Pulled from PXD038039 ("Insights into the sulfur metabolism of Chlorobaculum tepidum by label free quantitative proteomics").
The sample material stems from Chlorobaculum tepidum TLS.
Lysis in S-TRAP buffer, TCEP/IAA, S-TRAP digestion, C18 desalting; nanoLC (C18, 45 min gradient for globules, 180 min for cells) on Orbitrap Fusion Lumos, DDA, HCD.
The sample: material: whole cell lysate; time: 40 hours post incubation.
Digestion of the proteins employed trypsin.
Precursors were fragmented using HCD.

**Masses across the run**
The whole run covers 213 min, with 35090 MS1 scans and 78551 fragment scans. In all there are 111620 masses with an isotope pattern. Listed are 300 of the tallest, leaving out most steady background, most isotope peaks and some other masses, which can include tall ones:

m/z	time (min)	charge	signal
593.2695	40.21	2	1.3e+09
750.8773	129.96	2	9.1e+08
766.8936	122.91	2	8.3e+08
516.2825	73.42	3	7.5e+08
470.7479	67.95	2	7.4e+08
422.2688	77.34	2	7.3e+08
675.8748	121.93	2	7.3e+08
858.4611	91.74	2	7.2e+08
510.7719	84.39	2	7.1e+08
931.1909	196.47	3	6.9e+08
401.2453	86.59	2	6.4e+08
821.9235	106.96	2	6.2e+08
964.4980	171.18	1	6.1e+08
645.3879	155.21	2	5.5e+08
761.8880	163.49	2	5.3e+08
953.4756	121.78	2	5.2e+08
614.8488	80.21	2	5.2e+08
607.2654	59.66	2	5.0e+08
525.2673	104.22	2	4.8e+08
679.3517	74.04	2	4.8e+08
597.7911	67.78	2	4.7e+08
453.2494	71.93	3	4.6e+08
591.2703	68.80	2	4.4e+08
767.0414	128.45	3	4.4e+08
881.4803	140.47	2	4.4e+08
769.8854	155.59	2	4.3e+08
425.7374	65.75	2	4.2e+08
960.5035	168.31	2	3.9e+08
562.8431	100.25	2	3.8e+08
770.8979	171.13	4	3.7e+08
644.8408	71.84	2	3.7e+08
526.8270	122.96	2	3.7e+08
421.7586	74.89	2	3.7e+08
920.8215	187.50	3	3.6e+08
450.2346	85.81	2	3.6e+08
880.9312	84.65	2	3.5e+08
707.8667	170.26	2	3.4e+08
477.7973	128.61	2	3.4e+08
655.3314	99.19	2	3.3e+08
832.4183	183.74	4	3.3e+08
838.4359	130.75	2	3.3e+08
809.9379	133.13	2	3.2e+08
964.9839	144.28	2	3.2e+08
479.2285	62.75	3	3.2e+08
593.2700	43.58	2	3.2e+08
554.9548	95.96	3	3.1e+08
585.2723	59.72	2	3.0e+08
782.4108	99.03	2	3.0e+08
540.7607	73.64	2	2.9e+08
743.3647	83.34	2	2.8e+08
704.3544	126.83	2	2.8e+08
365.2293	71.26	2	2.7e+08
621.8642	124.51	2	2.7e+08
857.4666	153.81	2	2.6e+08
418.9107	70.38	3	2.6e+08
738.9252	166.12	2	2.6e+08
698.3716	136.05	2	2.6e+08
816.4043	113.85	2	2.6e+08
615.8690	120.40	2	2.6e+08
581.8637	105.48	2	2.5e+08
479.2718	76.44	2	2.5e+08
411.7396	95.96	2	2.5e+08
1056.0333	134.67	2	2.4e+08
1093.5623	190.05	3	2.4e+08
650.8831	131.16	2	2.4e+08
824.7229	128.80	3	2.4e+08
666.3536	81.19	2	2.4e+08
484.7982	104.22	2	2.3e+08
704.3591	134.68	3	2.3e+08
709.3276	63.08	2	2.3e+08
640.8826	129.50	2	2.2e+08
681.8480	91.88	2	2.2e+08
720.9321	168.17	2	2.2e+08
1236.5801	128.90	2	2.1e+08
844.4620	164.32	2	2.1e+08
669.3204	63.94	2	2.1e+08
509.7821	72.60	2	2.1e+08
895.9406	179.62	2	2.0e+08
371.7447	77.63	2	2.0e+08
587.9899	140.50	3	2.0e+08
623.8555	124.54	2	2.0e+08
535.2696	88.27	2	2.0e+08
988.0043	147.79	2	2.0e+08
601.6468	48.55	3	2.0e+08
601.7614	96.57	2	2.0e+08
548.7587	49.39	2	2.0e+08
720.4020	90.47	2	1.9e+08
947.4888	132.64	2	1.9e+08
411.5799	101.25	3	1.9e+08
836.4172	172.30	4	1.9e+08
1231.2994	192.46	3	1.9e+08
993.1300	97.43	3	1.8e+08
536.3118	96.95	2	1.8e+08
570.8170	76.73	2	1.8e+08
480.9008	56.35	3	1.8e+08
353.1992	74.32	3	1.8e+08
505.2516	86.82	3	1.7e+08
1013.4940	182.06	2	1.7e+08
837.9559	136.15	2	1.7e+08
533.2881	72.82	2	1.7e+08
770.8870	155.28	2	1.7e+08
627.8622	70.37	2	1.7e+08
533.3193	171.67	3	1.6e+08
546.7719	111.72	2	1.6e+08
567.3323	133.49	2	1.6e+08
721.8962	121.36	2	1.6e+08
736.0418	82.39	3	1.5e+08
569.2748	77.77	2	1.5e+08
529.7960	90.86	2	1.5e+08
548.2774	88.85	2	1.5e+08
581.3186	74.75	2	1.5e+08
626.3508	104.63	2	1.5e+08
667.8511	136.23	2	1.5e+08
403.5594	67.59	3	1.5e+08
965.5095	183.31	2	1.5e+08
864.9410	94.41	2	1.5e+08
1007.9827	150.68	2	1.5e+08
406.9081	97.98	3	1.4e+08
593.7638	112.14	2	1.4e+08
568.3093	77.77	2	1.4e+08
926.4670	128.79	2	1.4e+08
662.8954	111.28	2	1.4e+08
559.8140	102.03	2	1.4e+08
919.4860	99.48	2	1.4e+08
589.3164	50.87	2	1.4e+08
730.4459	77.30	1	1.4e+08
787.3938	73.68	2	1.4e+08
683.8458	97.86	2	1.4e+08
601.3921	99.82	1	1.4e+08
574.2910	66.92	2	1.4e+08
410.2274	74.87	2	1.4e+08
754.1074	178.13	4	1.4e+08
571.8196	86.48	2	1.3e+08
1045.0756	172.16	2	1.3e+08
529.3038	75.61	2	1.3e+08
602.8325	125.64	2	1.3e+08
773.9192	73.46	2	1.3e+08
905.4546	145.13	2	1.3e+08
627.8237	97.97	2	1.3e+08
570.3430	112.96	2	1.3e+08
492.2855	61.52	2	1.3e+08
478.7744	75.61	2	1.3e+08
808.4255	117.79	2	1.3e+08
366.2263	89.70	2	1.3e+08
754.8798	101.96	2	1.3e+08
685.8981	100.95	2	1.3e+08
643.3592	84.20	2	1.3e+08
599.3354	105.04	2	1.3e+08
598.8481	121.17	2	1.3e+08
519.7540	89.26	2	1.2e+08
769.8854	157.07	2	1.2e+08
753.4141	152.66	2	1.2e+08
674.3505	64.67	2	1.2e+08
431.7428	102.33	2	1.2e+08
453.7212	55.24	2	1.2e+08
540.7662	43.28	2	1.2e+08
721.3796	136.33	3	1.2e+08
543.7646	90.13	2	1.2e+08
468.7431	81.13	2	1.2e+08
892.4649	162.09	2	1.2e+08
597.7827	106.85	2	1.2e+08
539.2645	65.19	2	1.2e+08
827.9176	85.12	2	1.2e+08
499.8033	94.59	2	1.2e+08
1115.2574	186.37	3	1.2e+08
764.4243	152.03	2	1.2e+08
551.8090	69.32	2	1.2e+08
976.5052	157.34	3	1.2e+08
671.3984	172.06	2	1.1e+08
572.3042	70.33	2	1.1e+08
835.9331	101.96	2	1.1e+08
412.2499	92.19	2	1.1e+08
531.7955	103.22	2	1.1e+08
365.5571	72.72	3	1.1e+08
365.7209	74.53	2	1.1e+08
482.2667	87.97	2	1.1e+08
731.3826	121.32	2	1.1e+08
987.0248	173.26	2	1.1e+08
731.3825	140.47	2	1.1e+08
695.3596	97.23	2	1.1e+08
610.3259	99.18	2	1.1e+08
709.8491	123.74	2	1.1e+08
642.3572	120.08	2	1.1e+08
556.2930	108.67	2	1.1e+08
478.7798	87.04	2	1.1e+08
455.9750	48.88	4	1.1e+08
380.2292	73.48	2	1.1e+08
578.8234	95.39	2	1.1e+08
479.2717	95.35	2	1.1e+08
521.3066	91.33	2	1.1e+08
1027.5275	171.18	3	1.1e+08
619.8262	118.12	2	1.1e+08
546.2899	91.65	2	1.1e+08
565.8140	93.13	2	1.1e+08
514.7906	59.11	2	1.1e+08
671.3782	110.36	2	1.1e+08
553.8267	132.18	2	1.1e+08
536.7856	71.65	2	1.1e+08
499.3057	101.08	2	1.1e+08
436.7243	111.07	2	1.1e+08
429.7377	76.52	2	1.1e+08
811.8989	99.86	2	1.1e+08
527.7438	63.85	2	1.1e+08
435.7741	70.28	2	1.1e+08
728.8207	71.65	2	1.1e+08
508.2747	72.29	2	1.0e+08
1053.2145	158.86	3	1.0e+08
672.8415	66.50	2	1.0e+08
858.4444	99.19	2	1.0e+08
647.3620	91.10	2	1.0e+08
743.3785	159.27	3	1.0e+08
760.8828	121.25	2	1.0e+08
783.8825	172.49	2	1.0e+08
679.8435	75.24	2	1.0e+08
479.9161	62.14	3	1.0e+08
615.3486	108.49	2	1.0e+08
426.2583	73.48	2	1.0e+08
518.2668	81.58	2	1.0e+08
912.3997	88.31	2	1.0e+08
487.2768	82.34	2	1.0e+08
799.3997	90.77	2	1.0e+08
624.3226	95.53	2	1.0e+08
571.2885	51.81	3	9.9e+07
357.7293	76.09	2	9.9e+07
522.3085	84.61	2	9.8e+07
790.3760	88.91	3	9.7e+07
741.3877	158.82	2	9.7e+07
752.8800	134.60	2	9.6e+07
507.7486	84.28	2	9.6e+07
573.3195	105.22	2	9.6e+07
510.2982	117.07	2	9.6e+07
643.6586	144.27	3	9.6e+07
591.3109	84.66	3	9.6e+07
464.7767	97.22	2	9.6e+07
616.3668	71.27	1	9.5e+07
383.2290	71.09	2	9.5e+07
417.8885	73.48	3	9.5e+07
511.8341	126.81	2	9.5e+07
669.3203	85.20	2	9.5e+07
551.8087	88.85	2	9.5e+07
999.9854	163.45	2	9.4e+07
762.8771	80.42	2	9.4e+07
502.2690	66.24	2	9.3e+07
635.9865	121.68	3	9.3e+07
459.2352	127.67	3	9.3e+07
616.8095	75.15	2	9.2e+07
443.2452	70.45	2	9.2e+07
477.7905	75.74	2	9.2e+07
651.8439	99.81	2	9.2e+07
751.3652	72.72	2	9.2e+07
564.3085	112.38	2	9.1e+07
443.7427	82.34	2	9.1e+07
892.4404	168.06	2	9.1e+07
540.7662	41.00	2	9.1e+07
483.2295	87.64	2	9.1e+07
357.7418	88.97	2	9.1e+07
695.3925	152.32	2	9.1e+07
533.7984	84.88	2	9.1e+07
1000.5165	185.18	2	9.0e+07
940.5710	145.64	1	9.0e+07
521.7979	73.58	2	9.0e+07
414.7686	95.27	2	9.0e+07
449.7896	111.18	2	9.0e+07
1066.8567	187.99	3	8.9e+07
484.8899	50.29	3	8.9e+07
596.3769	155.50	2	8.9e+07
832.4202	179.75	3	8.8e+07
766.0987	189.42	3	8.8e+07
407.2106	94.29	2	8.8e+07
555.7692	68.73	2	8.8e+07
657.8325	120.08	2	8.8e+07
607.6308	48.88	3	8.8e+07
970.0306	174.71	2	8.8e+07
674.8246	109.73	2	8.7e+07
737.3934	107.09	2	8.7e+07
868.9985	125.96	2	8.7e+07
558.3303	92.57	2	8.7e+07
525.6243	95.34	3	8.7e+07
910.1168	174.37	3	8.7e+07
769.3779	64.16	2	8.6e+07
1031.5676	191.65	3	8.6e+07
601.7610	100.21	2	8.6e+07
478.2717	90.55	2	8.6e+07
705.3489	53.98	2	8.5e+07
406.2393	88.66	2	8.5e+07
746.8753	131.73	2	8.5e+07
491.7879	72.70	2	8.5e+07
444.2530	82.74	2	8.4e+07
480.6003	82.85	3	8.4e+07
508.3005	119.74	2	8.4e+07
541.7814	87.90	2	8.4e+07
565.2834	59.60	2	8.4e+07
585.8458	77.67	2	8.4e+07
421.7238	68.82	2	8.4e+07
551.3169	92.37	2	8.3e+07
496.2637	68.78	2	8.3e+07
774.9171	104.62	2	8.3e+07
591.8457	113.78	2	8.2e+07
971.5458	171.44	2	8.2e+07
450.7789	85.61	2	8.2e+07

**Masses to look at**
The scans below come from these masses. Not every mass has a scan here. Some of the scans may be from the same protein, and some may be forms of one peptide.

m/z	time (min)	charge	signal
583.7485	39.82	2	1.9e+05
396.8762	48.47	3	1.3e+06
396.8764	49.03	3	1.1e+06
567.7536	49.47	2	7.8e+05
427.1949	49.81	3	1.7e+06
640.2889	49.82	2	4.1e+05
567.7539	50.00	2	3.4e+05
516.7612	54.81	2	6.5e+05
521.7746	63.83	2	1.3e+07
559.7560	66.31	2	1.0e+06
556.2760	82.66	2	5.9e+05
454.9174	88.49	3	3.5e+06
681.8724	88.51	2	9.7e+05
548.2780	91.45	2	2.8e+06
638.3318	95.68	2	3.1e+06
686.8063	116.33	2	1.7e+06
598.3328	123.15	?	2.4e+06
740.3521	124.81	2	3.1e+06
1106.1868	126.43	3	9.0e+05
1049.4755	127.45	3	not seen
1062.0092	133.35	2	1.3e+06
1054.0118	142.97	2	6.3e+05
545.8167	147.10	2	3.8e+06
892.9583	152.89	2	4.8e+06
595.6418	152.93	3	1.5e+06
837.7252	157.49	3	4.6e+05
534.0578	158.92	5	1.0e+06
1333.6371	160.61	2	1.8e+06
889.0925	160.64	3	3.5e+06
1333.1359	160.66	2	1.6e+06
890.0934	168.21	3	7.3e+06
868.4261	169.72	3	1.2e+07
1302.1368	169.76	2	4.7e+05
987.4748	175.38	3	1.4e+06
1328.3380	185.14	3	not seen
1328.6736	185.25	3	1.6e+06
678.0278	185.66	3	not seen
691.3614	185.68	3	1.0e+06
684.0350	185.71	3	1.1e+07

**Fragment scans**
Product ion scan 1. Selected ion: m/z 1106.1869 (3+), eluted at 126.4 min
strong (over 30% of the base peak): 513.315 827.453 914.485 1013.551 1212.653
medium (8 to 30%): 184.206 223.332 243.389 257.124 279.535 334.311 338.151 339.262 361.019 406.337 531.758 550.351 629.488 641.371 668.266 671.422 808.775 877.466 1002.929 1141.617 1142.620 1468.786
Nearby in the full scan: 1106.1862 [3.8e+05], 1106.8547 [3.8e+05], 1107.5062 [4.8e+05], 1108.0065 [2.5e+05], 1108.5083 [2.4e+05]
Marked peaks: none made
Assignment: no confident match

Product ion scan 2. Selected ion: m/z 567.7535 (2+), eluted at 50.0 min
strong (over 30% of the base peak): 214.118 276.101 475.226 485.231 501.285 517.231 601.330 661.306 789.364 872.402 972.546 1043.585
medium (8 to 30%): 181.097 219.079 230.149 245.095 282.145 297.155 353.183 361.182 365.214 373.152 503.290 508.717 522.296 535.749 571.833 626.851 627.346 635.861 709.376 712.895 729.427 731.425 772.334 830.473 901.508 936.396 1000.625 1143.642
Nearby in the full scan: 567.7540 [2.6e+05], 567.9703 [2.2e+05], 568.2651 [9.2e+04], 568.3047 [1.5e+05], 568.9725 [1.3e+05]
Marked peaks: 361.182 -> y(3) +ADR, 475.226 -> y(4) +N, 661.306 -> y(5) +W, 789.364 -> y(6) +Q, 936.396 -> y(7) +M[Oxidation], 517.231 -> y(8)++ +P, 772.334 -> y(6)-NH3, 872.402 -> y(7)-CH4SO, 485.231 -> y(8)-CH4SO++, 508.717 -> y(8)-NH3++, 181.097 -> b(2)-H2O, 282.145 -> b(3)-CH4SO, 373.152 -> internal-PM[Oxidation]Q
Assignment: TPM[Oxidation]QWNADR
Probability correct: 0.99
Probably mixed in: AAAAM[Oxidation]QVAAATKPAQSAK/3 at m/z 567.97, with 214.118 -> b(3), 601.330 -> y(6), 729.427 -> y(7), 830.473 -> y(8), 901.508 -> y(9), 972.546 -> y(10), 1043.585 -> y(11)

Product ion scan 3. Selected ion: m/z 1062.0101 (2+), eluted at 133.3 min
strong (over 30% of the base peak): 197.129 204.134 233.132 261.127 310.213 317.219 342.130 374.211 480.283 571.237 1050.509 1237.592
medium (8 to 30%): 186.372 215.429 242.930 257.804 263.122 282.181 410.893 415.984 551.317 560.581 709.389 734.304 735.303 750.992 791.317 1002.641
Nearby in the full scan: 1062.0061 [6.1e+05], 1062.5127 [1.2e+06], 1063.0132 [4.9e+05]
Marked peaks: 204.134 -> y(2) +GK, 317.219 -> y(3) +L, 480.283 -> y(4) +Y, 551.317 -> y(5) +A, 709.389 -> y(7) +SA, 1050.509 -> y(10) +PED, 261.127 -> b(2) +M[Oxidation]L, 374.211 -> b(3) +L, 197.129 -> b(2)-CH4SO, 310.213 -> b(3)-CH4SO, 233.132 -> a(2), 342.130 -> internal-PED, 571.237 -> internal-PEDSAA
Assignment: M[Oxidation]LLAEANQWPEDSAAYLGK
Probability correct: 0.90

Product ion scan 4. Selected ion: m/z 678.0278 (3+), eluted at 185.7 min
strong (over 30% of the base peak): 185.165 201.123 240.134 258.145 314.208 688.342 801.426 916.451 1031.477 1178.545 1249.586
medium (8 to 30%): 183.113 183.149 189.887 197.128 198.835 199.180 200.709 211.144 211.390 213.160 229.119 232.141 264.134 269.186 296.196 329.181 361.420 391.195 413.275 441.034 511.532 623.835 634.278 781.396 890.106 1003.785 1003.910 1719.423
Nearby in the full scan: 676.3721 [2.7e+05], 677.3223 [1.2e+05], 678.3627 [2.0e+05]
Marked peaks: 232.141 -> y(2) +GR, 688.342 -> y(6), 801.426 -> y(7) +I, 916.451 -> y(8) +D, 1031.477 -> y(9) +D, 1178.545 -> y(10) +F, 1249.586 -> y(11) +A, 201.123 -> b(2) +SL, 314.208 -> b(3) +L, 413.275 -> b(4) +V, 183.113 -> b(2)-H2O, 296.196 -> b(3)-H2O, 185.165 -> internal-LV-CO, 213.160 -> internal-LV, 229.119 -> internal-DI, 240.134 -> internal-IGS-H2O, 258.145 -> internal-IGS, 329.181 -> internal-GSLA
Assignment: SLLVIGSLAFDDIET[Dehydrated]PFGR
Probability correct: 0.60
Other contenders: SLLVIGSLAFDDIE[Dehydrated]TPFGR [0.30]

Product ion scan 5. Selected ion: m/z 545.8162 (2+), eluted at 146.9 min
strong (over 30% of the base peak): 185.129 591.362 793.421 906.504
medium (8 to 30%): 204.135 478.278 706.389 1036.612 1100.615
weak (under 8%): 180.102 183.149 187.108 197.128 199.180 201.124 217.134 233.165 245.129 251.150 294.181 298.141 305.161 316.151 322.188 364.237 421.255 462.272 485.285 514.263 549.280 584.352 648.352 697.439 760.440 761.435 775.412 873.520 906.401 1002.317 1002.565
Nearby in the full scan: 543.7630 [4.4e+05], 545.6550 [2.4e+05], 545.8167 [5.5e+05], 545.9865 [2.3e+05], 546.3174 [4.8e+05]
Marked peaks: 322.188 -> y(2) +FR, 421.255 -> y(3) +V, 478.278 -> y(4) +G, 591.362 -> y(5) +L, 706.389 -> y(6) +D, 793.421 -> y(7) +S, 906.504 -> y(8) +L, 185.129 -> b(2) +AI, 305.161 -> y(2)-NH3, 775.412 -> y(7)-H2O, 1002.565 -> y(9)-NH3, 201.124 -> internal-LS, 298.141 -> internal-LSD-H2O, 316.151 -> internal-LSD
Assignment: AILSDLGVFR
Probability correct: 0.99
Probably mixed in: LGILHPEIIVM[Oxidation]QVR/3 at m/z 545.32, with 549.280 -> y(4), 648.352 -> y(5), 760.440 -> b(7), 761.435 -> y(6), 873.520 -> b(8), 1100.615 -> y(9)

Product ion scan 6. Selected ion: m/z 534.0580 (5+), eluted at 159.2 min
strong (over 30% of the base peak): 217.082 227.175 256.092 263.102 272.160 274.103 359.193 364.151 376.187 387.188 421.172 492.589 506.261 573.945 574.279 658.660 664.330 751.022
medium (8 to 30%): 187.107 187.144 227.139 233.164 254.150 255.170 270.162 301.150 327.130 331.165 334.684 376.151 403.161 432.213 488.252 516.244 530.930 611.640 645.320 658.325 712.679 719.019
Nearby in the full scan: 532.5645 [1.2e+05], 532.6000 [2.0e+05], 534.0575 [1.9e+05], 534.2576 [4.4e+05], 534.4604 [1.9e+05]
Marked peaks: 270.162 -> y(4)++, 334.684 -> y(5)++ +E, 492.589 -> y(11)+++, 530.930 -> y(12)+++ +D, 573.945 -> y(13)+++ +E, 611.640 -> y(14)+++ +I, 645.320 -> y(15)+++ +T, 664.330 -> y(16)+++ +G, 187.107 -> b(2) +SV, 301.150 -> b(3) +N, 254.150 -> internal-GTI-H2O, 272.160 -> internal-GTI, 327.130 -> internal-NPD, 376.151 -> internal-PDY, 376.187 -> internal-DFL, 574.279 -> y(13)+++ M+1
Assignment: SVNPDYGTIEDFRDFLEEAHRR
Probability correct: 0.90

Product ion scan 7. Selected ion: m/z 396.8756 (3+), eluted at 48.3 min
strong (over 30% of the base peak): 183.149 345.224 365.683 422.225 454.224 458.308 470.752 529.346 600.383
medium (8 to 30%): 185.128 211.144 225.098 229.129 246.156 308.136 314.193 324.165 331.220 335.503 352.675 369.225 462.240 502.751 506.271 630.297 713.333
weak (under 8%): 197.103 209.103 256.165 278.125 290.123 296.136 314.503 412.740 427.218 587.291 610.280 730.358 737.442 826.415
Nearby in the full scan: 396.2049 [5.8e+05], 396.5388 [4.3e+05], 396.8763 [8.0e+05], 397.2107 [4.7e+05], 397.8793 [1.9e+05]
Marked peaks: 331.220 -> y(2) +RR, 324.165 -> y(5)++ +SND, 454.224 -> y(7)++ +LM[Oxidation], 502.751 -> y(8)++ +P, 335.503 -> y(8)+++, 185.128 -> b(2) +LA, 314.193 -> y(2)-NH3, 630.297 -> y(5)-NH3, 730.358 -> y(6)-CH4SO, 422.225 -> y(7)-CH4SO++, 470.752 -> y(8)-CH4SO++
Assignment: LAPLM[Oxidation]SNDRR
Probability correct: 0.90
Probably mixed in: GGM[Oxidation]TSHAALVAR/3 at m/z 396.20, with 246.156 -> y(2), 345.224 -> y(3), 458.308 -> y(4), 529.346 -> y(5), 600.383 -> y(6), 737.442 -> y(7)

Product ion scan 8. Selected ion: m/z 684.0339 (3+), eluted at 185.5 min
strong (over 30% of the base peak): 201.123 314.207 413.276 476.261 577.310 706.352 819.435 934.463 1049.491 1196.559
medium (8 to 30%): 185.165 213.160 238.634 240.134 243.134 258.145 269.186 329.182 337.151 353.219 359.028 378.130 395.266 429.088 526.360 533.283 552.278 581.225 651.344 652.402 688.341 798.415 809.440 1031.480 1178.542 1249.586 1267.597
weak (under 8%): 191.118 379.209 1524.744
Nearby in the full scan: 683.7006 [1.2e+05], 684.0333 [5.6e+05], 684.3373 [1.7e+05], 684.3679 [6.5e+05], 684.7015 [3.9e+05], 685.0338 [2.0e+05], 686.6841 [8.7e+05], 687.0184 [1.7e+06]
Marked peaks: 379.209 -> y(3) +FGR, 476.261 -> y(4) +P, 238.634 -> y(4)++, 577.310 -> y(5) +T, 706.352 -> y(6) +E, 819.435 -> y(7) +I, 934.463 -> y(8) +D, 1049.491 -> y(9) +D, 1196.559 -> y(10) +F, 1267.597 -> y(11) +A, 1524.744 -> y(14) +GSL, 201.123 -> b(2) +SL, 314.207 -> b(3) +L, 413.276 -> b(4) +V, 526.360 -> b(5) +I, 688.341 -> y(6)-H2O, 1031.480 -> y(9)-H2O, 1178.542 -> y(10)-H2O, 1249.586 -> y(11)-H2O, 395.266 -> b(4)-H2O, 652.402 -> b(7)-H2O, 185.165 -> internal-LV-CO, 213.160 -> internal-LV, 240.134 -> internal-IGS-H2O, 243.134 -> internal-IE, 258.145 -> internal-IGS, 329.182 -> internal-GSLA, 378.130 -> internal-FDD
Assignment: SLLVIGSLAFDDIETPFGR
Probability correct: 0.99
Probably mixed in: IPLEIQDVTELFVNSGFK/3 at m/z 683.70, with 552.278 -> y(5), 651.344 -> y(6), 798.415 -> y(7), 809.440 -> b(7)

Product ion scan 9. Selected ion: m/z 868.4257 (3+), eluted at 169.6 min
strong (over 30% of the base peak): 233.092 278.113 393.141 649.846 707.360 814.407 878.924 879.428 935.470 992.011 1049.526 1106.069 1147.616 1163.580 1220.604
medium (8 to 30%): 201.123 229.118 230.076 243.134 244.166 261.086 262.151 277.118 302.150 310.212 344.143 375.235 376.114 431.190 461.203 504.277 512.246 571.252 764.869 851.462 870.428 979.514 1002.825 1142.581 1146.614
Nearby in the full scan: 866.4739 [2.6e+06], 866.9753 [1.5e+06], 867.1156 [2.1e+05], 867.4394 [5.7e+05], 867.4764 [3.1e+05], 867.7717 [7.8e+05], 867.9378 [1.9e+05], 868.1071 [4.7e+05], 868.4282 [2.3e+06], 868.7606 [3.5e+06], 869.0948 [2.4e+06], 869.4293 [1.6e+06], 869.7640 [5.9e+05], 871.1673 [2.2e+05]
Marked peaks: 262.151 -> y(2) +SR, 375.235 -> y(3) +L, 504.277 -> y(4) +E, 851.462 -> y(7) +SFL, 979.514 -> y(8) +Q, 1142.581 -> y(9) +Y, 649.846 -> y(10)++ +R, 707.360 -> y(11)++ +D, 764.869 -> y(12)++ +D, 814.407 -> y(13)++ +V, 878.924 -> y(14)++ +E, 935.470 -> y(15)++ +L, 992.011 -> y(16)++ +L, 1049.526 -> y(17)++ +D, 1106.069 -> y(18)++ +L, 1163.580 -> y(19)++ +D, 1220.604 -> y(20)++ +N, 278.113 -> b(2) +YN, 393.141 -> b(3) +D, 261.086 -> b(2)-NH3, 376.114 -> b(3)-NH3, 201.123 -> internal-LS, 229.118 -> internal-DL, 230.076 -> internal-ND, 243.134 -> internal-LE, 344.143 -> internal-DLD, 879.428 -> y(14)++ M+1
Assignment: YNDLDLLEVDDRYQSFLELSR
Probability correct: 0.99

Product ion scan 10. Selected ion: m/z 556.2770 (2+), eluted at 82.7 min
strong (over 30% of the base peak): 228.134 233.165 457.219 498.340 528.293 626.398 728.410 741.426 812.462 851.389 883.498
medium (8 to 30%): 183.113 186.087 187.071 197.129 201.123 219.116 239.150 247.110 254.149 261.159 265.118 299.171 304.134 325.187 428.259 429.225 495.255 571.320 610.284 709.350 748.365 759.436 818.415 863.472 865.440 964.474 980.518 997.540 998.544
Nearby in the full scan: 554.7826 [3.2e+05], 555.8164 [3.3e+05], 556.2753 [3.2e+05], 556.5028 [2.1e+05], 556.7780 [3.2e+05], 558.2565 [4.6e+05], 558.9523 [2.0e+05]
Marked peaks: 610.284 -> y(6), 709.350 -> y(7) +V, 865.440 -> y(9) +GV, 247.110 -> b(2) +M[Oxidation]V, 304.134 -> b(3) +G, 183.113 -> b(2)-CH4SO, 219.116 -> a(2)
Assignment: M[Oxidation]VGVVGSDFGK
Probability correct: 0.90
Probably mixed in: INAADQPLLR/2 at m/z 555.82, with 228.134 -> b(2), 299.171 -> b(3), 498.340 -> y(4), 626.398 -> y(5), 741.426 -> y(6), 812.462 -> y(7), 883.498 -> y(8), 997.540 -> y(9)

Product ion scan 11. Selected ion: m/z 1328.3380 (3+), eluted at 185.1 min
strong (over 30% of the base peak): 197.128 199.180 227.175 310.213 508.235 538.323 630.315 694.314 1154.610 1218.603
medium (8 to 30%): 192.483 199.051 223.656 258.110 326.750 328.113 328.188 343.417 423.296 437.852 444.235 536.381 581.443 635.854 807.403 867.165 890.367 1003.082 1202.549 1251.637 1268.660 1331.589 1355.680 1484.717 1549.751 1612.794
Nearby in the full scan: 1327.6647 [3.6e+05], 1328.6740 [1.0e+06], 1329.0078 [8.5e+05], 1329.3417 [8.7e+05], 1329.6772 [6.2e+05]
Marked peaks: 508.235 -> y(3) +WM[Oxidation]R, 694.314 -> y(4) +W, 807.403 -> y(5) +L, 1218.603 -> y(9), 227.175 -> b(2) +LL, 536.381 -> b(5) +LPV, 444.235 -> y(3)-CH4SO, 630.315 -> y(4)-CH4SO, 1154.610 -> y(9)-CH4SO, 1268.660 -> y(10)-CH4SO, 1355.680 -> y(11)-CH4SO, 1612.794 -> y(13)-CH4SO, 199.180 -> a(2), 310.213 -> internal-LPV, 328.188 -> internal-VEV, 423.296 -> internal-LLPV, 538.323 -> internal-PVIID
Assignment: LLLPVIIDPEYHYEAVNVEVQESNPNSLLWWM[Oxidation]R
Probability correct: 0.60

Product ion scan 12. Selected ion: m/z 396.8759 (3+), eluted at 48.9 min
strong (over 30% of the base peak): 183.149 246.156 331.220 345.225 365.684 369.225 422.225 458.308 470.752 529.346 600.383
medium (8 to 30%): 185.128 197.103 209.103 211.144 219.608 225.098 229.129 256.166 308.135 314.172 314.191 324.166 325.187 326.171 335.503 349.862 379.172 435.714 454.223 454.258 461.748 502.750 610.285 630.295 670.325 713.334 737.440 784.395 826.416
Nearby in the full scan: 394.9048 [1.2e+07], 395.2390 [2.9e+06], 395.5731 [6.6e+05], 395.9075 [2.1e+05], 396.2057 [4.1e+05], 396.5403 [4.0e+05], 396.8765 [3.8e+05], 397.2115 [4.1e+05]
The same precursor as scan 7. Shared peaks include scan 7's b(2), y(2), y(5)++, y(7)++, y(8)++ and y(8)+++.
Marked peaks: 331.220 -> y(2) +RR, 324.166 -> y(5)++ +SND, 454.223 -> y(7)++ +LM[Oxidation], 502.750 -> y(8)++ +P, 335.503 -> y(8)+++, 185.128 -> b(2) +LA, 314.191 -> y(2)-NH3, 630.295 -> y(5)-NH3, 422.225 -> y(7)-CH4SO++, 470.752 -> y(8)-CH4SO++
Assignment: LAPLM[Oxidation]SNDRR
Probability correct: 0.90
Probably mixed in: GGM[Oxidation]TSHAALVAR/3 at m/z 396.20, with 246.156 -> y(2), 345.225 -> y(3), 458.308 -> y(4), 529.346 -> y(5), 600.383 -> y(6), 737.440 -> y(7)

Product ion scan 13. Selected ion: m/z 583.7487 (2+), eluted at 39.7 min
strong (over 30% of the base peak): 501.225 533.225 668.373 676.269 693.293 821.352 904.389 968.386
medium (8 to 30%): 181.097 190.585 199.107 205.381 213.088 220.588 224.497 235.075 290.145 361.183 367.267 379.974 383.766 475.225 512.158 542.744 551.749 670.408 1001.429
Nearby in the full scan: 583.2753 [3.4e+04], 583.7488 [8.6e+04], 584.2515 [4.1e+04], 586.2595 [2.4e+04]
Relative to scan 2, this peptide measures about 31.99 Da heavier. The peaks in common include scan 2's y(3) and y(4). Moved by the same mass, divided by the ion's charge: scan 2's y(5) to 693.293, y(6) to 821.352, y(7) to 968.386, y(8)++ to 533.225.
Marked peaks: 290.145 -> y(2) +DR, 361.183 -> y(3) +A, 475.225 -> y(4) +N, 693.293 -> y(5) +W[Dioxidation], 821.352 -> y(6) +Q, 968.386 -> y(7) +M[Oxidation], 533.225 -> y(8)++ +P, 199.107 -> b(2) +TP, 676.269 -> y(5)-NH3, 904.389 -> y(7)-CH4SO, 501.225 -> y(8)-CH4SO++, 181.097 -> b(2)-H2O, 551.749 -> precursor-CH4SO++
Assignment: TPM[Oxidation]QW[Dioxidation]NADR
Probability correct: 0.90

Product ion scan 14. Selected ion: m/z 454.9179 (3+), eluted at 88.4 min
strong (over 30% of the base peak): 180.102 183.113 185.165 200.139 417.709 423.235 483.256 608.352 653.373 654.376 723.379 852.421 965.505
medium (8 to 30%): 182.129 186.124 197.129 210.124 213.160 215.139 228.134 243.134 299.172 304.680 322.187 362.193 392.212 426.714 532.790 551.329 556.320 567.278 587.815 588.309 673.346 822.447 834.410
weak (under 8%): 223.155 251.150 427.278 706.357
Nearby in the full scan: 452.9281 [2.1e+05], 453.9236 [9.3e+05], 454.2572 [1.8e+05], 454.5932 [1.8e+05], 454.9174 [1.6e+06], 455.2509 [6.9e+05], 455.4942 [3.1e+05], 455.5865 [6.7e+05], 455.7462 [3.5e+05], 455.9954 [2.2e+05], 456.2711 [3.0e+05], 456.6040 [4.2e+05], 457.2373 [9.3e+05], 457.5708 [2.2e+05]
Marked peaks: 322.187 -> y(2) +FR, 423.235 -> y(3) +T, 551.329 -> y(4) +K, 608.352 -> y(5) +G, 304.680 -> y(5)++, 723.379 -> y(6) +D, 362.193 -> y(6)++, 852.421 -> y(7) +E, 426.714 -> y(7)++, 965.505 -> y(8) +I, 483.256 -> y(8)++, 532.790 -> y(9)++ +V, 299.172 -> b(3) +GIQ, 706.357 -> y(6)-NH3, 834.410 -> y(7)-H2O, 417.709 -> y(7)-H2O++, 587.815 -> y(10)-H2O++, 588.309 -> y(10)-NH3++, 185.165 -> internal-VI-CO, 186.124 -> internal-GK, 200.139 -> internal-QV-CO, 213.160 -> internal-VI, 215.139 -> internal-IE-CO, 228.134 -> internal-QV, 243.134 -> internal-IE
Assignment: GIQVIEDGKTFR
Probability correct: 0.99

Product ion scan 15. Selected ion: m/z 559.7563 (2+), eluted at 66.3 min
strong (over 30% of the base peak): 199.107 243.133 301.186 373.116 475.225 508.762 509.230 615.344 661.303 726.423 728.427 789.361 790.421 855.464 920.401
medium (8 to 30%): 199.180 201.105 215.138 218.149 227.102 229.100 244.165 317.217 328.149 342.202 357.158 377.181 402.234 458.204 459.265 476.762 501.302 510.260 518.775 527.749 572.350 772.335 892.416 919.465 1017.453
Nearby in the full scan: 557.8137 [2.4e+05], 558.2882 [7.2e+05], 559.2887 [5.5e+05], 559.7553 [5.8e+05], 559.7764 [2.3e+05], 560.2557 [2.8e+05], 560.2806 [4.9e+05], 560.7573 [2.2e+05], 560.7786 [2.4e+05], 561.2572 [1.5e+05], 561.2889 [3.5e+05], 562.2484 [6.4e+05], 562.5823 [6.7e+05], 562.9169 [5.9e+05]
Against scan 2, this peptide measures about 15.99 Da lighter. Shared peaks include that scan's y(4), y(5) and y(6). Shifted by that mass, divided by the ion's charge: scan 2's y(7) to 920.401, y(8)++ to 509.230.
Marked peaks: 475.225 -> y(4), 661.303 -> y(5) +W, 789.361 -> y(6) +Q, 920.401 -> y(7) +M, 1017.453 -> y(8) +P, 509.230 -> y(8)++, 199.107 -> b(2) +TP, 458.204 -> b(4) +MQ, 772.335 -> y(6)-NH3, 357.158 -> internal-PMQ
Assignment: TPMQWNADR
Probability correct: 0.99
Probably mixed in: ENM[Oxidation]INVTGPK/2 at m/z 559.78, with 244.165 -> y(2), 301.186 -> y(3), 402.234 -> y(4), 501.302 -> y(5), 615.344 -> y(6), 728.427 -> y(7)

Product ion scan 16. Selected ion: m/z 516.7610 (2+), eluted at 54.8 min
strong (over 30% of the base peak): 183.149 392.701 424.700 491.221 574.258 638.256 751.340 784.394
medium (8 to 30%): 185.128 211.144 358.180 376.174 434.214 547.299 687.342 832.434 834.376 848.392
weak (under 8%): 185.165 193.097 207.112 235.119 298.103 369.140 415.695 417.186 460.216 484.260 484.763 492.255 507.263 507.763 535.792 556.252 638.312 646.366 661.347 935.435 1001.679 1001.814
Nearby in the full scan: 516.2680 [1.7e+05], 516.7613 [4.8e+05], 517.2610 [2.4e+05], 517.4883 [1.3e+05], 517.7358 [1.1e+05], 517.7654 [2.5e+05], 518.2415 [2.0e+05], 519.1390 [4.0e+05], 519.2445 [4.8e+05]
Against scan 7, the neutral mass is about 156.10 Da lighter. The peaks in common include that scan's b(2). Shifted by that mass, divided by the ion's charge: that scan's y(7)++ to 376.174 (y(6)++ here), y(8)++ to 424.700 (y(7)++ here).
Marked peaks: 491.221 -> y(4), 638.256 -> y(5) +M[Oxidation], 751.340 -> y(6) +L, 376.174 -> y(6)++, 848.392 -> y(7) +P, 424.700 -> y(7)++, 460.216 -> y(8)++ +A, 185.128 -> b(2) +LA, 574.258 -> y(5)-CH4SO, 687.342 -> y(6)-CH4SO, 784.394 -> y(7)-CH4SO, 392.701 -> y(7)-CH4SO++, 415.695 -> y(7)-H2O++, 484.763 -> precursor-CH4SO++, 183.149 -> internal-PL-CO, 211.144 -> internal-PL, 358.180 -> internal-PLM[Oxidation]
Assignment: LAPLM[Oxidation]SNDR
Probability correct: 0.99

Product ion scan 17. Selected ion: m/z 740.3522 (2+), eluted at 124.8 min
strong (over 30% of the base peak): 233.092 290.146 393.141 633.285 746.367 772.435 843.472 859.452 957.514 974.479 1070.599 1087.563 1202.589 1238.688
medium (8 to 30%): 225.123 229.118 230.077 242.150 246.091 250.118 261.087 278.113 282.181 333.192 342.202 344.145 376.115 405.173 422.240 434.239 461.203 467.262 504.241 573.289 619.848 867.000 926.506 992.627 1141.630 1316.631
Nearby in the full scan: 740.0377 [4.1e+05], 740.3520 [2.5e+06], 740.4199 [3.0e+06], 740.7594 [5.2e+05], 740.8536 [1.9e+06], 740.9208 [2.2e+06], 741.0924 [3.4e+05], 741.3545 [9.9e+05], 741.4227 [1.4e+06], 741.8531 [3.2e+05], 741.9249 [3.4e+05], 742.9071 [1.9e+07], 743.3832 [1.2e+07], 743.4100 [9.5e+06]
Marked peaks: 290.146 -> y(2) +DR, 405.173 -> y(3) +D, 504.241 -> y(4) +V, 633.285 -> y(5) +E, 746.367 -> y(6) +L, 859.452 -> y(7) +L, 974.479 -> y(8) +D, 1087.563 -> y(9) +L, 1202.589 -> y(10) +D, 1316.631 -> y(11) +N, 278.113 -> b(2) +YN, 393.141 -> b(3) +D, 261.087 -> b(2)-NH3, 376.115 -> b(3)-NH3, 250.118 -> a(2), 229.118 -> internal-DL, 230.077 -> internal-ND, 342.202 -> internal-LDL, 344.145 -> internal-DLD
Assignment: YNDLDLLEVDDR
Probability correct: 0.99
Probably mixed in: IQPALNAPAGLTWK/2 at m/z 740.42, with 242.150 -> b(2), 333.192 -> y(2), 434.239 -> y(3), 772.435 -> y(7), 843.472 -> y(8), 957.514 -> y(9), 1070.599 -> y(10), 1141.630 -> y(11), 1238.688 -> y(12)

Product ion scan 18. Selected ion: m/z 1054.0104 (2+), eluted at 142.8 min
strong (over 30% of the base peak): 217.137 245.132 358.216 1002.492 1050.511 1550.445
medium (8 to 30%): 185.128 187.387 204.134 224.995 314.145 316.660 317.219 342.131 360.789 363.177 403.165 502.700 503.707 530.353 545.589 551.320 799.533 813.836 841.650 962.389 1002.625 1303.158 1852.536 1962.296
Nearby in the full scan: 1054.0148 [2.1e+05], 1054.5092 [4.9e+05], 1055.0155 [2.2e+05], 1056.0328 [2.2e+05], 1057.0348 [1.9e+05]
Against scan 3, this peptide measures about 16.00 Da lighter. Recurring here: that scan's y(2), y(3), y(5) and y(10). Moved by the same mass: that scan's b(2) to 245.132, b(3) to 358.216.
Marked peaks: 204.134 -> y(2) +GK, 317.219 -> y(3) +L, 551.320 -> y(5) +AY, 1050.511 -> y(10), 245.132 -> b(2) +ML, 358.216 -> b(3) +L, 217.137 -> a(2), 314.145 -> internal-ANQ, 342.131 -> internal-PED
Assignment: MLLAEANQWPEDSAAYLGK
Probability correct: 0.90

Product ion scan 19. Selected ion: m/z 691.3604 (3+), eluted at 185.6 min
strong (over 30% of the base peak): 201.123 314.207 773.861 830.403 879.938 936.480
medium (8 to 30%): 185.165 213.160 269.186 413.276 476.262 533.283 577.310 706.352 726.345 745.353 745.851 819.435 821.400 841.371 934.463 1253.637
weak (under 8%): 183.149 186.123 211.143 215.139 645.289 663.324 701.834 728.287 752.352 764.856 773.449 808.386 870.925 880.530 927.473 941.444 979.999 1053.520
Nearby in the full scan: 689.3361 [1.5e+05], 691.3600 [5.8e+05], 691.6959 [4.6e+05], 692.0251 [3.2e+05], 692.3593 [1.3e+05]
Relative to scan 8, this peptide measures about 21.98 Da heavier. Recurring here: that scan's b(2), b(3), b(4), y(4), y(5), y(6), y(7) and y(8).
Marked peaks: 476.262 -> y(4), 577.310 -> y(5) +T, 706.352 -> y(6) +E, 819.435 -> y(7) +I, 934.463 -> y(8) +D, 645.289 -> y(11)++ +AFD[Cation:Na], 701.834 -> y(12)++ +L, 745.353 -> y(13)++ +S, 773.861 -> y(14)++ +G, 830.403 -> y(15)++ +I, 879.938 -> y(16)++ +V, 936.480 -> y(17)++ +L, 201.123 -> b(2) +SL, 314.207 -> b(3) +L, 413.276 -> b(4) +V, 1253.637 -> b(12), 764.856 -> y(14)-H2O++, 821.400 -> y(15)-H2O++, 870.925 -> y(16)-H2O++, 927.473 -> y(17)-H2O++, 185.165 -> internal-LV-CO, 213.160 -> internal-LV, 745.851 -> y(13)++ M+1
Assignment: SLLVIGSLAFDDIETPFGR and a sodium ion in place of a proton (+21.982 Da), position not fixed by the fragments
Probability correct: 0.90

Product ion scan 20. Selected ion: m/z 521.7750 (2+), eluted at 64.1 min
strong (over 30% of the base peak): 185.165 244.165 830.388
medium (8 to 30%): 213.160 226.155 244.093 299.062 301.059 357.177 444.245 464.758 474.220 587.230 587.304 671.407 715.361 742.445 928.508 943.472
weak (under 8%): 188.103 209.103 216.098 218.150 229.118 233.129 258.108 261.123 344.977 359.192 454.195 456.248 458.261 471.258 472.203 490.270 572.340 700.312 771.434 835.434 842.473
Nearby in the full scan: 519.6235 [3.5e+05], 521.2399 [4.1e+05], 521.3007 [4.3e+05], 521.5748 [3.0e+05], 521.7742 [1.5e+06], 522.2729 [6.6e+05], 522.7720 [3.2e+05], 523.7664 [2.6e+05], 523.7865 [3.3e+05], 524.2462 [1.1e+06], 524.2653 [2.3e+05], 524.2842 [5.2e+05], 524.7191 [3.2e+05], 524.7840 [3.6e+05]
Marked peaks: 244.165 -> y(2) +PK, 359.192 -> y(3) +D, 474.220 -> y(4) +D, 587.304 -> y(5) +I, 715.361 -> y(6) +Q, 830.388 -> y(7) +D, 943.472 -> y(8) +L, 213.160 -> b(2) +VL, 456.248 -> b(4) +DQ, 226.155 -> y(2)-H2O, 185.165 -> a(2), 216.098 -> internal-DQ-CO, 229.118 -> internal-LD, 244.093 -> internal-DQ, 357.177 -> internal-LDQ, 472.203 -> internal-DQID
Assignment: VLDQIDDPK
Probability correct: 0.99

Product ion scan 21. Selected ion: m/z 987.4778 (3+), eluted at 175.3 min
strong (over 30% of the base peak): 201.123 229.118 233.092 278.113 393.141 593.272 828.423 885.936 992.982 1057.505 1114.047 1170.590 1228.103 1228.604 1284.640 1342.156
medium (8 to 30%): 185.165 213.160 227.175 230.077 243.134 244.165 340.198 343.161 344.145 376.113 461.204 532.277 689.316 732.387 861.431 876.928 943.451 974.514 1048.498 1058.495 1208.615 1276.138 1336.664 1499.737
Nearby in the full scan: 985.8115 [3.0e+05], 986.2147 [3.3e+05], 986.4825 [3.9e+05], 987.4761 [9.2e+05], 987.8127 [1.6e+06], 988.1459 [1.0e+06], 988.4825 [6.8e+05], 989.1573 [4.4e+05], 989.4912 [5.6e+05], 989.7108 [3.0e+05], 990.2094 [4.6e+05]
Against scan 9, the neutral mass is about 357.16 Da heavier. The peaks in common include scan 9's b(2) and b(3). Shifted by that mass: that scan's y(3) to 732.387 (y(6) here), y(4) to 861.431 (y(7) here), y(7) to 1208.615 (y(10) here), y(8) to 1336.664 (y(11) here), y(9) to 1499.737 (y(12) here).
Marked peaks: 532.277 -> y(4), 732.387 -> y(6) +LS, 861.431 -> y(7) +E, 974.514 -> y(8) +L, 1208.615 -> y(10) +SF, 1336.664 -> y(11) +Q, 1499.737 -> y(12) +Y, 828.423 -> y(13)++ +R, 885.936 -> y(14)++ +D, 943.451 -> y(15)++ +D, 992.982 -> y(16)++ +V, 1057.505 -> y(17)++ +E, 1114.047 -> y(18)++ +L, 1170.590 -> y(19)++ +L, 1228.103 -> y(20)++ +D, 1284.640 -> y(21)++ +L, 1342.156 -> y(22)++ +D, 278.113 -> b(2) +YN, 393.141 -> b(3) +D, 876.928 -> y(14)-H2O++, 1048.498 -> y(17)-H2O++, 1276.138 -> y(21)-NH3++, 376.113 -> b(3)-NH3, 1058.495 -> b(9)-NH3, 201.123 -> internal-LS, 227.175 -> internal-LL, 229.118 -> internal-DL, 230.077 -> internal-ND, 243.134 -> internal-LE, 343.161 -> internal-NDL, 344.145 -> internal-DLD, 1228.604 -> y(20)++ M+1
Assignment: YNDLDLLEVDDRYQSFLELSRIED
Probability correct: 0.99

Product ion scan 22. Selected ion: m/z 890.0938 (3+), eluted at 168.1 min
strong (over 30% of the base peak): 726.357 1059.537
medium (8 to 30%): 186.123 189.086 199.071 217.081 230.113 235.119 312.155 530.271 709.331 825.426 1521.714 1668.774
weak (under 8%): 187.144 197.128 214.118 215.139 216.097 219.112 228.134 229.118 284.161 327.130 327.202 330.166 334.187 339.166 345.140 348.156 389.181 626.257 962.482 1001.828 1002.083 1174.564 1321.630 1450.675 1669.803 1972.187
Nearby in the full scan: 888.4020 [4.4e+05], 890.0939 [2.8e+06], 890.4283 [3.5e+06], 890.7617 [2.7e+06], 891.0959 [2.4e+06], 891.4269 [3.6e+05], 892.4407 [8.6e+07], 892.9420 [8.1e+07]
Marked peaks: 726.357 -> y(5), 825.426 -> y(6) +V, 962.482 -> y(7) +H, 1059.537 -> y(8) +P, 530.271 -> y(8)++, 1174.564 -> y(9) +D, 1321.630 -> y(10) +F, 1450.675 -> y(11) +E, 1521.714 -> y(12) +A, 1668.774 -> y(13) +F, 217.081 -> b(2) +DT, 330.166 -> b(3) +L, 709.331 -> y(5)-NH3, 199.071 -> b(2)-H2O, 312.155 -> b(3)-H2O, 189.086 -> a(2), 186.123 -> internal-NV-CO, 187.144 -> internal-TL-CO, 197.128 -> internal-VP, 214.118 -> internal-NV, 215.139 -> internal-TL, 219.112 -> internal-FA, 228.134 -> internal-LN, 229.118 -> internal-LD, 230.113 -> internal-TQ, 235.119 -> internal-PH, 327.130 -> internal-DTQ-H2O, 327.202 -> internal-LNV, 334.187 -> internal-PHV, 345.140 -> internal-DTQ, 348.156 -> internal-FAE, 389.181 -> internal-PQY
Assignment: DTLDTQLNVFAEFDPHVPQYYR
Probability correct: 0.99

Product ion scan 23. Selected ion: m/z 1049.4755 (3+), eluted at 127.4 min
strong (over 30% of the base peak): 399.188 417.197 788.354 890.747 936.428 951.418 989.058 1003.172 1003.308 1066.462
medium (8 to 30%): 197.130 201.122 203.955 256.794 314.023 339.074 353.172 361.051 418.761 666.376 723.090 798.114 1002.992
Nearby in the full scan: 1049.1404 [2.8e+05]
Marked peaks: 788.354 -> y(7), 951.418 -> y(8) +Y, 201.122 -> b(2) +VT, 417.197 -> b(4) +DT, 399.188 -> b(4)-H2O
Assignment: VTDTVPVAGMENTAFAM[Oxidation]TEVNYPSGENER selected as M+1
Probability correct: 0.40
Other contenders: VTDTVPVAGM[Oxidation]ENTAFAMTEVNYPSGENER selected as M+1 [0.20]

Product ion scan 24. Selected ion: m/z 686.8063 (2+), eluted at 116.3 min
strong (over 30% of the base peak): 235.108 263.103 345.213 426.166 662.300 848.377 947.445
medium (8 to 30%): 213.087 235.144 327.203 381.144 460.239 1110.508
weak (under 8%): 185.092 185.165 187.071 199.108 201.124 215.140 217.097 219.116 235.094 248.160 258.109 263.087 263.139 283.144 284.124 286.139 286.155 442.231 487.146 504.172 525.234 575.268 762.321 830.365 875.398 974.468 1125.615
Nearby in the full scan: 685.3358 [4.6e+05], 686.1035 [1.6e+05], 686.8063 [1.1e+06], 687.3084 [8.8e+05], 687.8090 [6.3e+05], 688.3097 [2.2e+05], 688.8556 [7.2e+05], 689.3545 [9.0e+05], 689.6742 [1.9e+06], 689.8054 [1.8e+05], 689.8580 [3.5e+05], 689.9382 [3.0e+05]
Marked peaks: 248.160 -> y(2) +TK, 345.213 -> y(3) +P, 460.239 -> y(4) +D, 575.268 -> y(5) +D, 662.300 -> y(6) +S, 848.377 -> y(7) +W, 947.445 -> y(8) +V, 1110.508 -> y(9) +Y, 263.103 -> b(2) +DF, 426.166 -> b(3) +Y, 525.234 -> b(4) +V, 327.203 -> y(3)-H2O, 442.231 -> y(4)-H2O, 830.365 -> y(7)-H2O, 235.108 -> a(2), 185.092 -> internal-DP-CO, 199.108 -> internal-PT, 213.087 -> internal-DP, 235.144 -> internal-YV-CO, 263.139 -> internal-YV, 286.155 -> internal-VW, 504.172 -> internal-WSDD
Assignment: DFYVWSDDPTK
Probability correct: 0.99

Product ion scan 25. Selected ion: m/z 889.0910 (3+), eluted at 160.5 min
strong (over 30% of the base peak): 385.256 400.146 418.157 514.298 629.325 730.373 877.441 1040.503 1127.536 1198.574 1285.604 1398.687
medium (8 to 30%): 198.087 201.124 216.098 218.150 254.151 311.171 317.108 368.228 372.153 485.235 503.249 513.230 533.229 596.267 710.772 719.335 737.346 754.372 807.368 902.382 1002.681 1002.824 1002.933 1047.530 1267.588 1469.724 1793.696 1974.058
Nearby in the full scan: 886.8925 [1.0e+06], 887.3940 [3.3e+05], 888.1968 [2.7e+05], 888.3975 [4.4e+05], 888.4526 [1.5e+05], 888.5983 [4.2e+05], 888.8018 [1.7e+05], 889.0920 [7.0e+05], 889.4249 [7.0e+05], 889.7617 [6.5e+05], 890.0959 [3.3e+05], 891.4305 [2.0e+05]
Marked peaks: 385.256 -> y(3) +PIR, 514.298 -> y(4) +E, 629.325 -> y(5) +D, 730.373 -> y(6) +T, 877.441 -> y(7) +F, 1040.503 -> y(8) +Y, 1127.536 -> y(9) +S, 1198.574 -> y(10) +A, 1285.604 -> y(11) +S, 1398.687 -> y(12) +L, 1469.724 -> y(13) +A, 317.108 -> b(3) +SDN, 418.157 -> b(4) +T, 1267.588 -> b(13), 368.228 -> y(3)-NH3, 400.146 -> b(4)-H2O, 513.230 -> b(5)-H2O, 902.382 -> b(10)-H2O, 198.087 -> internal-NT-H2O, 201.124 -> internal-LS, 216.098 -> internal-NT
Assignment: SDNTLGGSSTYIALSASYFTDEPIR
Probability correct: 0.99

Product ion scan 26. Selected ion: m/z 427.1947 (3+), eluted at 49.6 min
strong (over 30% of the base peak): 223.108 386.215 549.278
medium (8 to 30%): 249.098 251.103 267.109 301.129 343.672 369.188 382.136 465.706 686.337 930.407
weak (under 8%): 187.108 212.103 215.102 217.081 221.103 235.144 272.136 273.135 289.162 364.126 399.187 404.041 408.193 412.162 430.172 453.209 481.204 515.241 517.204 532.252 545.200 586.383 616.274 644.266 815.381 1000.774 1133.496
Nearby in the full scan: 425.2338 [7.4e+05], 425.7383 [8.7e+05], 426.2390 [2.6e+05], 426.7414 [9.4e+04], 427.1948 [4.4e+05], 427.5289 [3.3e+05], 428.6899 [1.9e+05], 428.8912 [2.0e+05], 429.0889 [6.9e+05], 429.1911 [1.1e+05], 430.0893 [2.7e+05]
Marked peaks: 289.162 -> y(2) +NR, 386.215 -> y(3) +P, 549.278 -> y(4) +Y, 686.337 -> y(5) +H, 343.672 -> y(5)++, 815.381 -> y(6) +E, 408.193 -> y(6)++, 930.407 -> y(7) +D, 465.706 -> y(7)++, 515.241 -> y(8)++ +V, 251.103 -> b(2) +SY, 272.136 -> y(2)-NH3, 369.188 -> y(3)-NH3, 532.252 -> y(4)-NH3, 399.187 -> y(6)-H2O++, 223.108 -> a(2), 187.108 -> internal-VD-CO, 212.103 -> internal-PN, 215.102 -> internal-VD, 249.098 -> internal-EH-H2O, 267.109 -> internal-EH, 273.135 -> internal-HY-CO, 301.129 -> internal-HY, 364.126 -> internal-DEH-H2O, 382.136 -> internal-DEH, 412.162 -> internal-EHY-H2O, 430.172 -> internal-EHY, 481.204 -> internal-VDEH, 545.200 -> internal-DEHY
Assignment: SYVDEHYPNR
Probability correct: 0.99

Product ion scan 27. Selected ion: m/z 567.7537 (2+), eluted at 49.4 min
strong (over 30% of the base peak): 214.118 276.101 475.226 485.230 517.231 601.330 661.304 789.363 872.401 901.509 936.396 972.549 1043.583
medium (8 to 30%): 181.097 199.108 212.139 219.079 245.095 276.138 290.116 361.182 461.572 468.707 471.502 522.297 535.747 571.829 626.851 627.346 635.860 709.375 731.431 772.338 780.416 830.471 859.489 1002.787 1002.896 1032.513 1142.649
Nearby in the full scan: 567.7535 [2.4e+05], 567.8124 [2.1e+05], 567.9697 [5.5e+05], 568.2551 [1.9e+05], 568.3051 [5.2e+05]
The same precursor as scan 2. Recurring here: that scan's y(3), y(4), y(5), y(6), y(7) and y(8)++.
Marked peaks: 361.182 -> y(3) +ADR, 475.226 -> y(4) +N, 661.304 -> y(5) +W, 789.363 -> y(6) +Q, 936.396 -> y(7) +M[Oxidation], 468.707 -> y(7)++, 517.231 -> y(8)++ +P, 199.108 -> b(2) +TP, 772.338 -> y(6)-NH3, 872.401 -> y(7)-CH4SO, 485.230 -> y(8)-CH4SO++, 181.097 -> b(2)-H2O
Assignment: TPM[Oxidation]QWNADR
Probability correct: 0.99
Probably mixed in: AAAAM[Oxidation]QVAAATKPAQSAK/3 at m/z 567.97, with 214.118 -> b(3), 601.330 -> y(6), 830.471 -> y(8), 901.509 -> y(9), 972.549 -> y(10), 1043.583 -> y(11), 1142.649 -> y(12)

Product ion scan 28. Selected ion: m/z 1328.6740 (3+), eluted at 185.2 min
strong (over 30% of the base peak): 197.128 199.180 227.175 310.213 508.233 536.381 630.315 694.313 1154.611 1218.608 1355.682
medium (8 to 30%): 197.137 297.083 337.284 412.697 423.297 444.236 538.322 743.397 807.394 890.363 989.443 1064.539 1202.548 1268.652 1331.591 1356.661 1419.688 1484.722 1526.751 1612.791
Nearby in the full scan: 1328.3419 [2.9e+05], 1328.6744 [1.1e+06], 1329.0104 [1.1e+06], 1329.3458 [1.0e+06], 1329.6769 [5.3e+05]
Marked peaks: 508.233 -> y(3) +WM[Oxidation]R, 694.313 -> y(4) +W, 807.394 -> y(5) +L, 1218.608 -> y(9), 1419.688 -> y(11) +SN, 227.175 -> b(2) +LL, 536.381 -> b(5) +LPV, 444.236 -> y(3)-CH4SO, 630.315 -> y(4)-CH4SO, 743.397 -> y(5)-CH4SO, 1154.611 -> y(9)-CH4SO, 1268.652 -> y(10)-CH4SO, 1355.682 -> y(11)-CH4SO, 1484.722 -> y(12)-CH4SO, 1612.791 -> y(13)-CH4SO, 199.180 -> a(2), 310.213 -> internal-LPV, 423.297 -> internal-LLPV, 538.322 -> internal-PVIID
Assignment: LLLPVIIDPEYHYEAVNVEVQESNPNSLLWWM[Oxidation]R selected as M+1
Probability correct: 0.45
Other contenders: LLLPVIIDPEYHYEAVNVEVQESNPNSLLWW[Oxidation]MR selected as M+1 [0.15]

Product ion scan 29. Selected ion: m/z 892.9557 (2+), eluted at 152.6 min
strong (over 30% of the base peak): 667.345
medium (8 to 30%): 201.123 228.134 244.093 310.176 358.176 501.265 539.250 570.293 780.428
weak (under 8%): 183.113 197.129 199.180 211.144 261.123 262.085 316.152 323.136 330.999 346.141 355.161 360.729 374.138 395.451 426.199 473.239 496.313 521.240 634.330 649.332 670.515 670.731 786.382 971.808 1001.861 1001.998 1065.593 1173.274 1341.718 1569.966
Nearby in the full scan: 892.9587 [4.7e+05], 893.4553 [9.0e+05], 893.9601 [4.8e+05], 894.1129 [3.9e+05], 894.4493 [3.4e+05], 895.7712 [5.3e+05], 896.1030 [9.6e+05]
Marked peaks: 310.176 -> y(2) +YK, 473.239 -> y(3) +Y, 570.293 -> y(4) +P, 667.345 -> y(5) +P, 780.428 -> y(6) +L, 1065.593 -> y(9) +TAI, 1341.718 -> y(11) +FE, 201.123 -> b(2) +SL, 316.152 -> b(3) +D, 183.113 -> b(2)-H2O, 426.199 -> b(4)-H2O, 211.144 -> internal-LP, 244.093 -> internal-DQ, 261.123 -> internal-PY, 358.176 -> internal-PPY, 521.240 -> internal-PPYY
Assignment: SLDQFETAILPPYYK
Probability correct: 0.99

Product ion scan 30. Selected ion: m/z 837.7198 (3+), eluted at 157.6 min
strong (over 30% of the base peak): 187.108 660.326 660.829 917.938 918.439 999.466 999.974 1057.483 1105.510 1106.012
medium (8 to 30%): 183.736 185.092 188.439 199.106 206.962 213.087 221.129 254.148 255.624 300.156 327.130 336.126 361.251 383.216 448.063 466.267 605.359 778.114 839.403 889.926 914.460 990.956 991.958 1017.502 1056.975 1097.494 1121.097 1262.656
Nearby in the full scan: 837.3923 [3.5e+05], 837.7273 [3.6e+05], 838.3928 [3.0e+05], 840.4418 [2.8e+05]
Marked peaks: none made
Assignment: unknown

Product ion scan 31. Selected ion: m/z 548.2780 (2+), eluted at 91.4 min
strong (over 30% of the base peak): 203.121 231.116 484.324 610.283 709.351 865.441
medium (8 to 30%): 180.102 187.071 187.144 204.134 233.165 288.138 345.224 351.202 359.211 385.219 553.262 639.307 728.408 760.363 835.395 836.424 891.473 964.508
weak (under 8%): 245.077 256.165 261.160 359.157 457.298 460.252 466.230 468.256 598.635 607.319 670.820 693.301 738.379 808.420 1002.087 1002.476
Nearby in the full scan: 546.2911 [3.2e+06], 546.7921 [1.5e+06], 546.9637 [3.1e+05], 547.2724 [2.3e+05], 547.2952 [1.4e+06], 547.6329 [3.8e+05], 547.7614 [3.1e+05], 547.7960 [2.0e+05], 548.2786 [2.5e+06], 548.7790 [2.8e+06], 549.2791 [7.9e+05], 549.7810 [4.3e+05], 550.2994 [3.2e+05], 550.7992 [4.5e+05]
Compared with scan 10, this peptide measures about 16.00 Da lighter. Shared peaks include scan 10's y(6), y(7) and y(9). Moved by the same mass: scan 10's b(2) to 231.116, b(3) to 288.138.
Marked peaks: 204.134 -> y(2) +GK, 351.202 -> y(3) +F, 466.230 -> y(4) +D, 553.262 -> y(5) +S, 610.283 -> y(6) +G, 709.351 -> y(7) +V, 808.420 -> y(8) +V, 865.441 -> y(9) +G, 964.508 -> y(10) +V, 231.116 -> b(2) +MV, 288.138 -> b(3) +G, 203.121 -> a(2), 256.165 -> internal-VGV, 359.157 -> internal-VGSD
Assignment: MVGVVGSDFGK
Probability correct: 0.99

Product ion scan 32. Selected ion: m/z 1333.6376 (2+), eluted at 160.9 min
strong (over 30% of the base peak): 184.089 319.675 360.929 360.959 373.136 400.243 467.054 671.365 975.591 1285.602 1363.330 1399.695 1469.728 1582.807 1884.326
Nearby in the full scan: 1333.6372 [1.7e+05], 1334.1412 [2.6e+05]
Marked peaks: 1285.602 -> y(11), 1469.728 -> y(13) +AL, 1582.807 -> y(14) +I
Assignment: SDNTLGGSSTYIALSASYFTDEPIR selected as M+1
Probability correct: 0.60

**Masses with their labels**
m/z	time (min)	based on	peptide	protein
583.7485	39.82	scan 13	TPM[Oxidation]QW[Dioxidation]NADR	treS
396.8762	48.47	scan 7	LAPLM[Oxidation]SNDRR	treS
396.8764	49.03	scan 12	LAPLM[Oxidation]SNDRR	treS
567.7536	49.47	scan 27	TPM[Oxidation]QWNADR	treS
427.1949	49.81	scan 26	SYVDEHYPNR	treS
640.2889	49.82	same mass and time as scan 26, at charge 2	SYVDEHYPNR	treS
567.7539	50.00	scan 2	TPM[Oxidation]QWNADR	treS
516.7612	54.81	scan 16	LAPLM[Oxidation]SNDR	treS
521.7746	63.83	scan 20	VLDQIDDPK	Carbohydrate kinase, PfkB family (Q8KDR9)
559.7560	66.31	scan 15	TPMQWNADR	treS
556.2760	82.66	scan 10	M[Oxidation]VGVVGSDFGK	Carbohydrate kinase, PfkB family (Q8KDR9)
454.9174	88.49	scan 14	GIQVIEDGKTFR	Carbohydrate kinase, PfkB family (Q8KDR9)
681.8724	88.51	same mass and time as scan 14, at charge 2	GIQVIEDGKTFR	Carbohydrate kinase, PfkB family (Q8KDR9)
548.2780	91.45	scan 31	MVGVVGSDFGK	Carbohydrate kinase, PfkB family (Q8KDR9)
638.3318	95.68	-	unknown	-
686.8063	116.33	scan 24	DFYVWSDDPTK	treS
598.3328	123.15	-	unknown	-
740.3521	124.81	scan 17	YNDLDLLEVDDR	Carbohydrate kinase, PfkB family (Q8KDR9)
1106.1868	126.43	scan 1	unknown	-
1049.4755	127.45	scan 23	VTDTVPVAGMENTAFAM[Oxidation]TEVNYPSGENER selected as M+1 (only a guess)	treS, if the peptide is right
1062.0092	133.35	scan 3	M[Oxidation]LLAEANQWPEDSAAYLGK	treS
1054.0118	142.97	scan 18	MLLAEANQWPEDSAAYLGK	treS
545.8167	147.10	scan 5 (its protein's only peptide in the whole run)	AILSDLGVFR	Uncharacterized protein (Q8KDT5) (rests on one peptide)
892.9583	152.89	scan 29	SLDQFETAILPPYYK	treS
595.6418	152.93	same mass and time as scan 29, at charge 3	SLDQFETAILPPYYK	treS
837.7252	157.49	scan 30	unknown	-
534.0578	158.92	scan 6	SVNPDYGTIEDFRDFLEEAHRR	treS
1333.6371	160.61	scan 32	SDNTLGGSSTYIALSASYFTDEPIR selected as M+1 (uncertain)	Carbohydrate kinase, PfkB family (Q8KDR9), if the peptide is right
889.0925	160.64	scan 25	SDNTLGGSSTYIALSASYFTDEPIR	Carbohydrate kinase, PfkB family (Q8KDR9)
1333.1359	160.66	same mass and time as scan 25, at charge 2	SDNTLGGSSTYIALSASYFTDEPIR	Carbohydrate kinase, PfkB family (Q8KDR9)
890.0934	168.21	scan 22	DTLDTQLNVFAEFDPHVPQYYR	Carbohydrate kinase, PfkB family (Q8KDR9)
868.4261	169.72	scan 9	YNDLDLLEVDDRYQSFLELSR	Carbohydrate kinase, PfkB family (Q8KDR9)
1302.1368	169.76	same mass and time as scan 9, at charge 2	YNDLDLLEVDDRYQSFLELSR	Carbohydrate kinase, PfkB family (Q8KDR9)
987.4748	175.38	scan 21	YNDLDLLEVDDRYQSFLELSRIED	Carbohydrate kinase, PfkB family (Q8KDR9)
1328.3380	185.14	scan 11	LLLPVIIDPEYHYEAVNVEVQESNPNSLLWWM[Oxidation]R (uncertain)	treS, if the peptide is right
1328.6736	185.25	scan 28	LLLPVIIDPEYHYEAVNVEVQESNPNSLLWWM[Oxidation]R selected as M+1 (only a guess)	treS, if the peptide is right
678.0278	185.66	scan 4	SLLVIGSLAFDDIET[Dehydrated]PFGR (site uncertain)	Carbohydrate kinase, PfkB family (Q8KDR9)
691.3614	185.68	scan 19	SLLVIGSLAFDDIETPFGR with a sodium ion in place of a proton (+21.982 Da); the site is not settled	Carbohydrate kinase, PfkB family (Q8KDR9)
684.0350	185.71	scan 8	SLLVIGSLAFDDIETPFGR	Carbohydrate kinase, PfkB family (Q8KDR9)

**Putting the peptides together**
- Scans 2, 3, 6, 7, 12, 13, 15, 16, 18, 24, 26, 27 and 29: 8 peptides of Maltokinase (treS, Q8KAR7). These scans cover residues 81-102, 136-146, 240-268, 355-364, 404-412 and 582-596 of its 1108 residues. Scans 11, 23 and 28 may belong here too.
- Scans 4, 8, 9, 10, 14, 17, 19, 20, 21, 22, 25 and 31: 9 peptides of Carbohydrate kinase, PfkB family (CT0976, Q8KDR9). These scans cover residues 2-56, 71-82, 95-116, 134-142 and 281-304 of its 304 residues. Scan 32 may belong here too.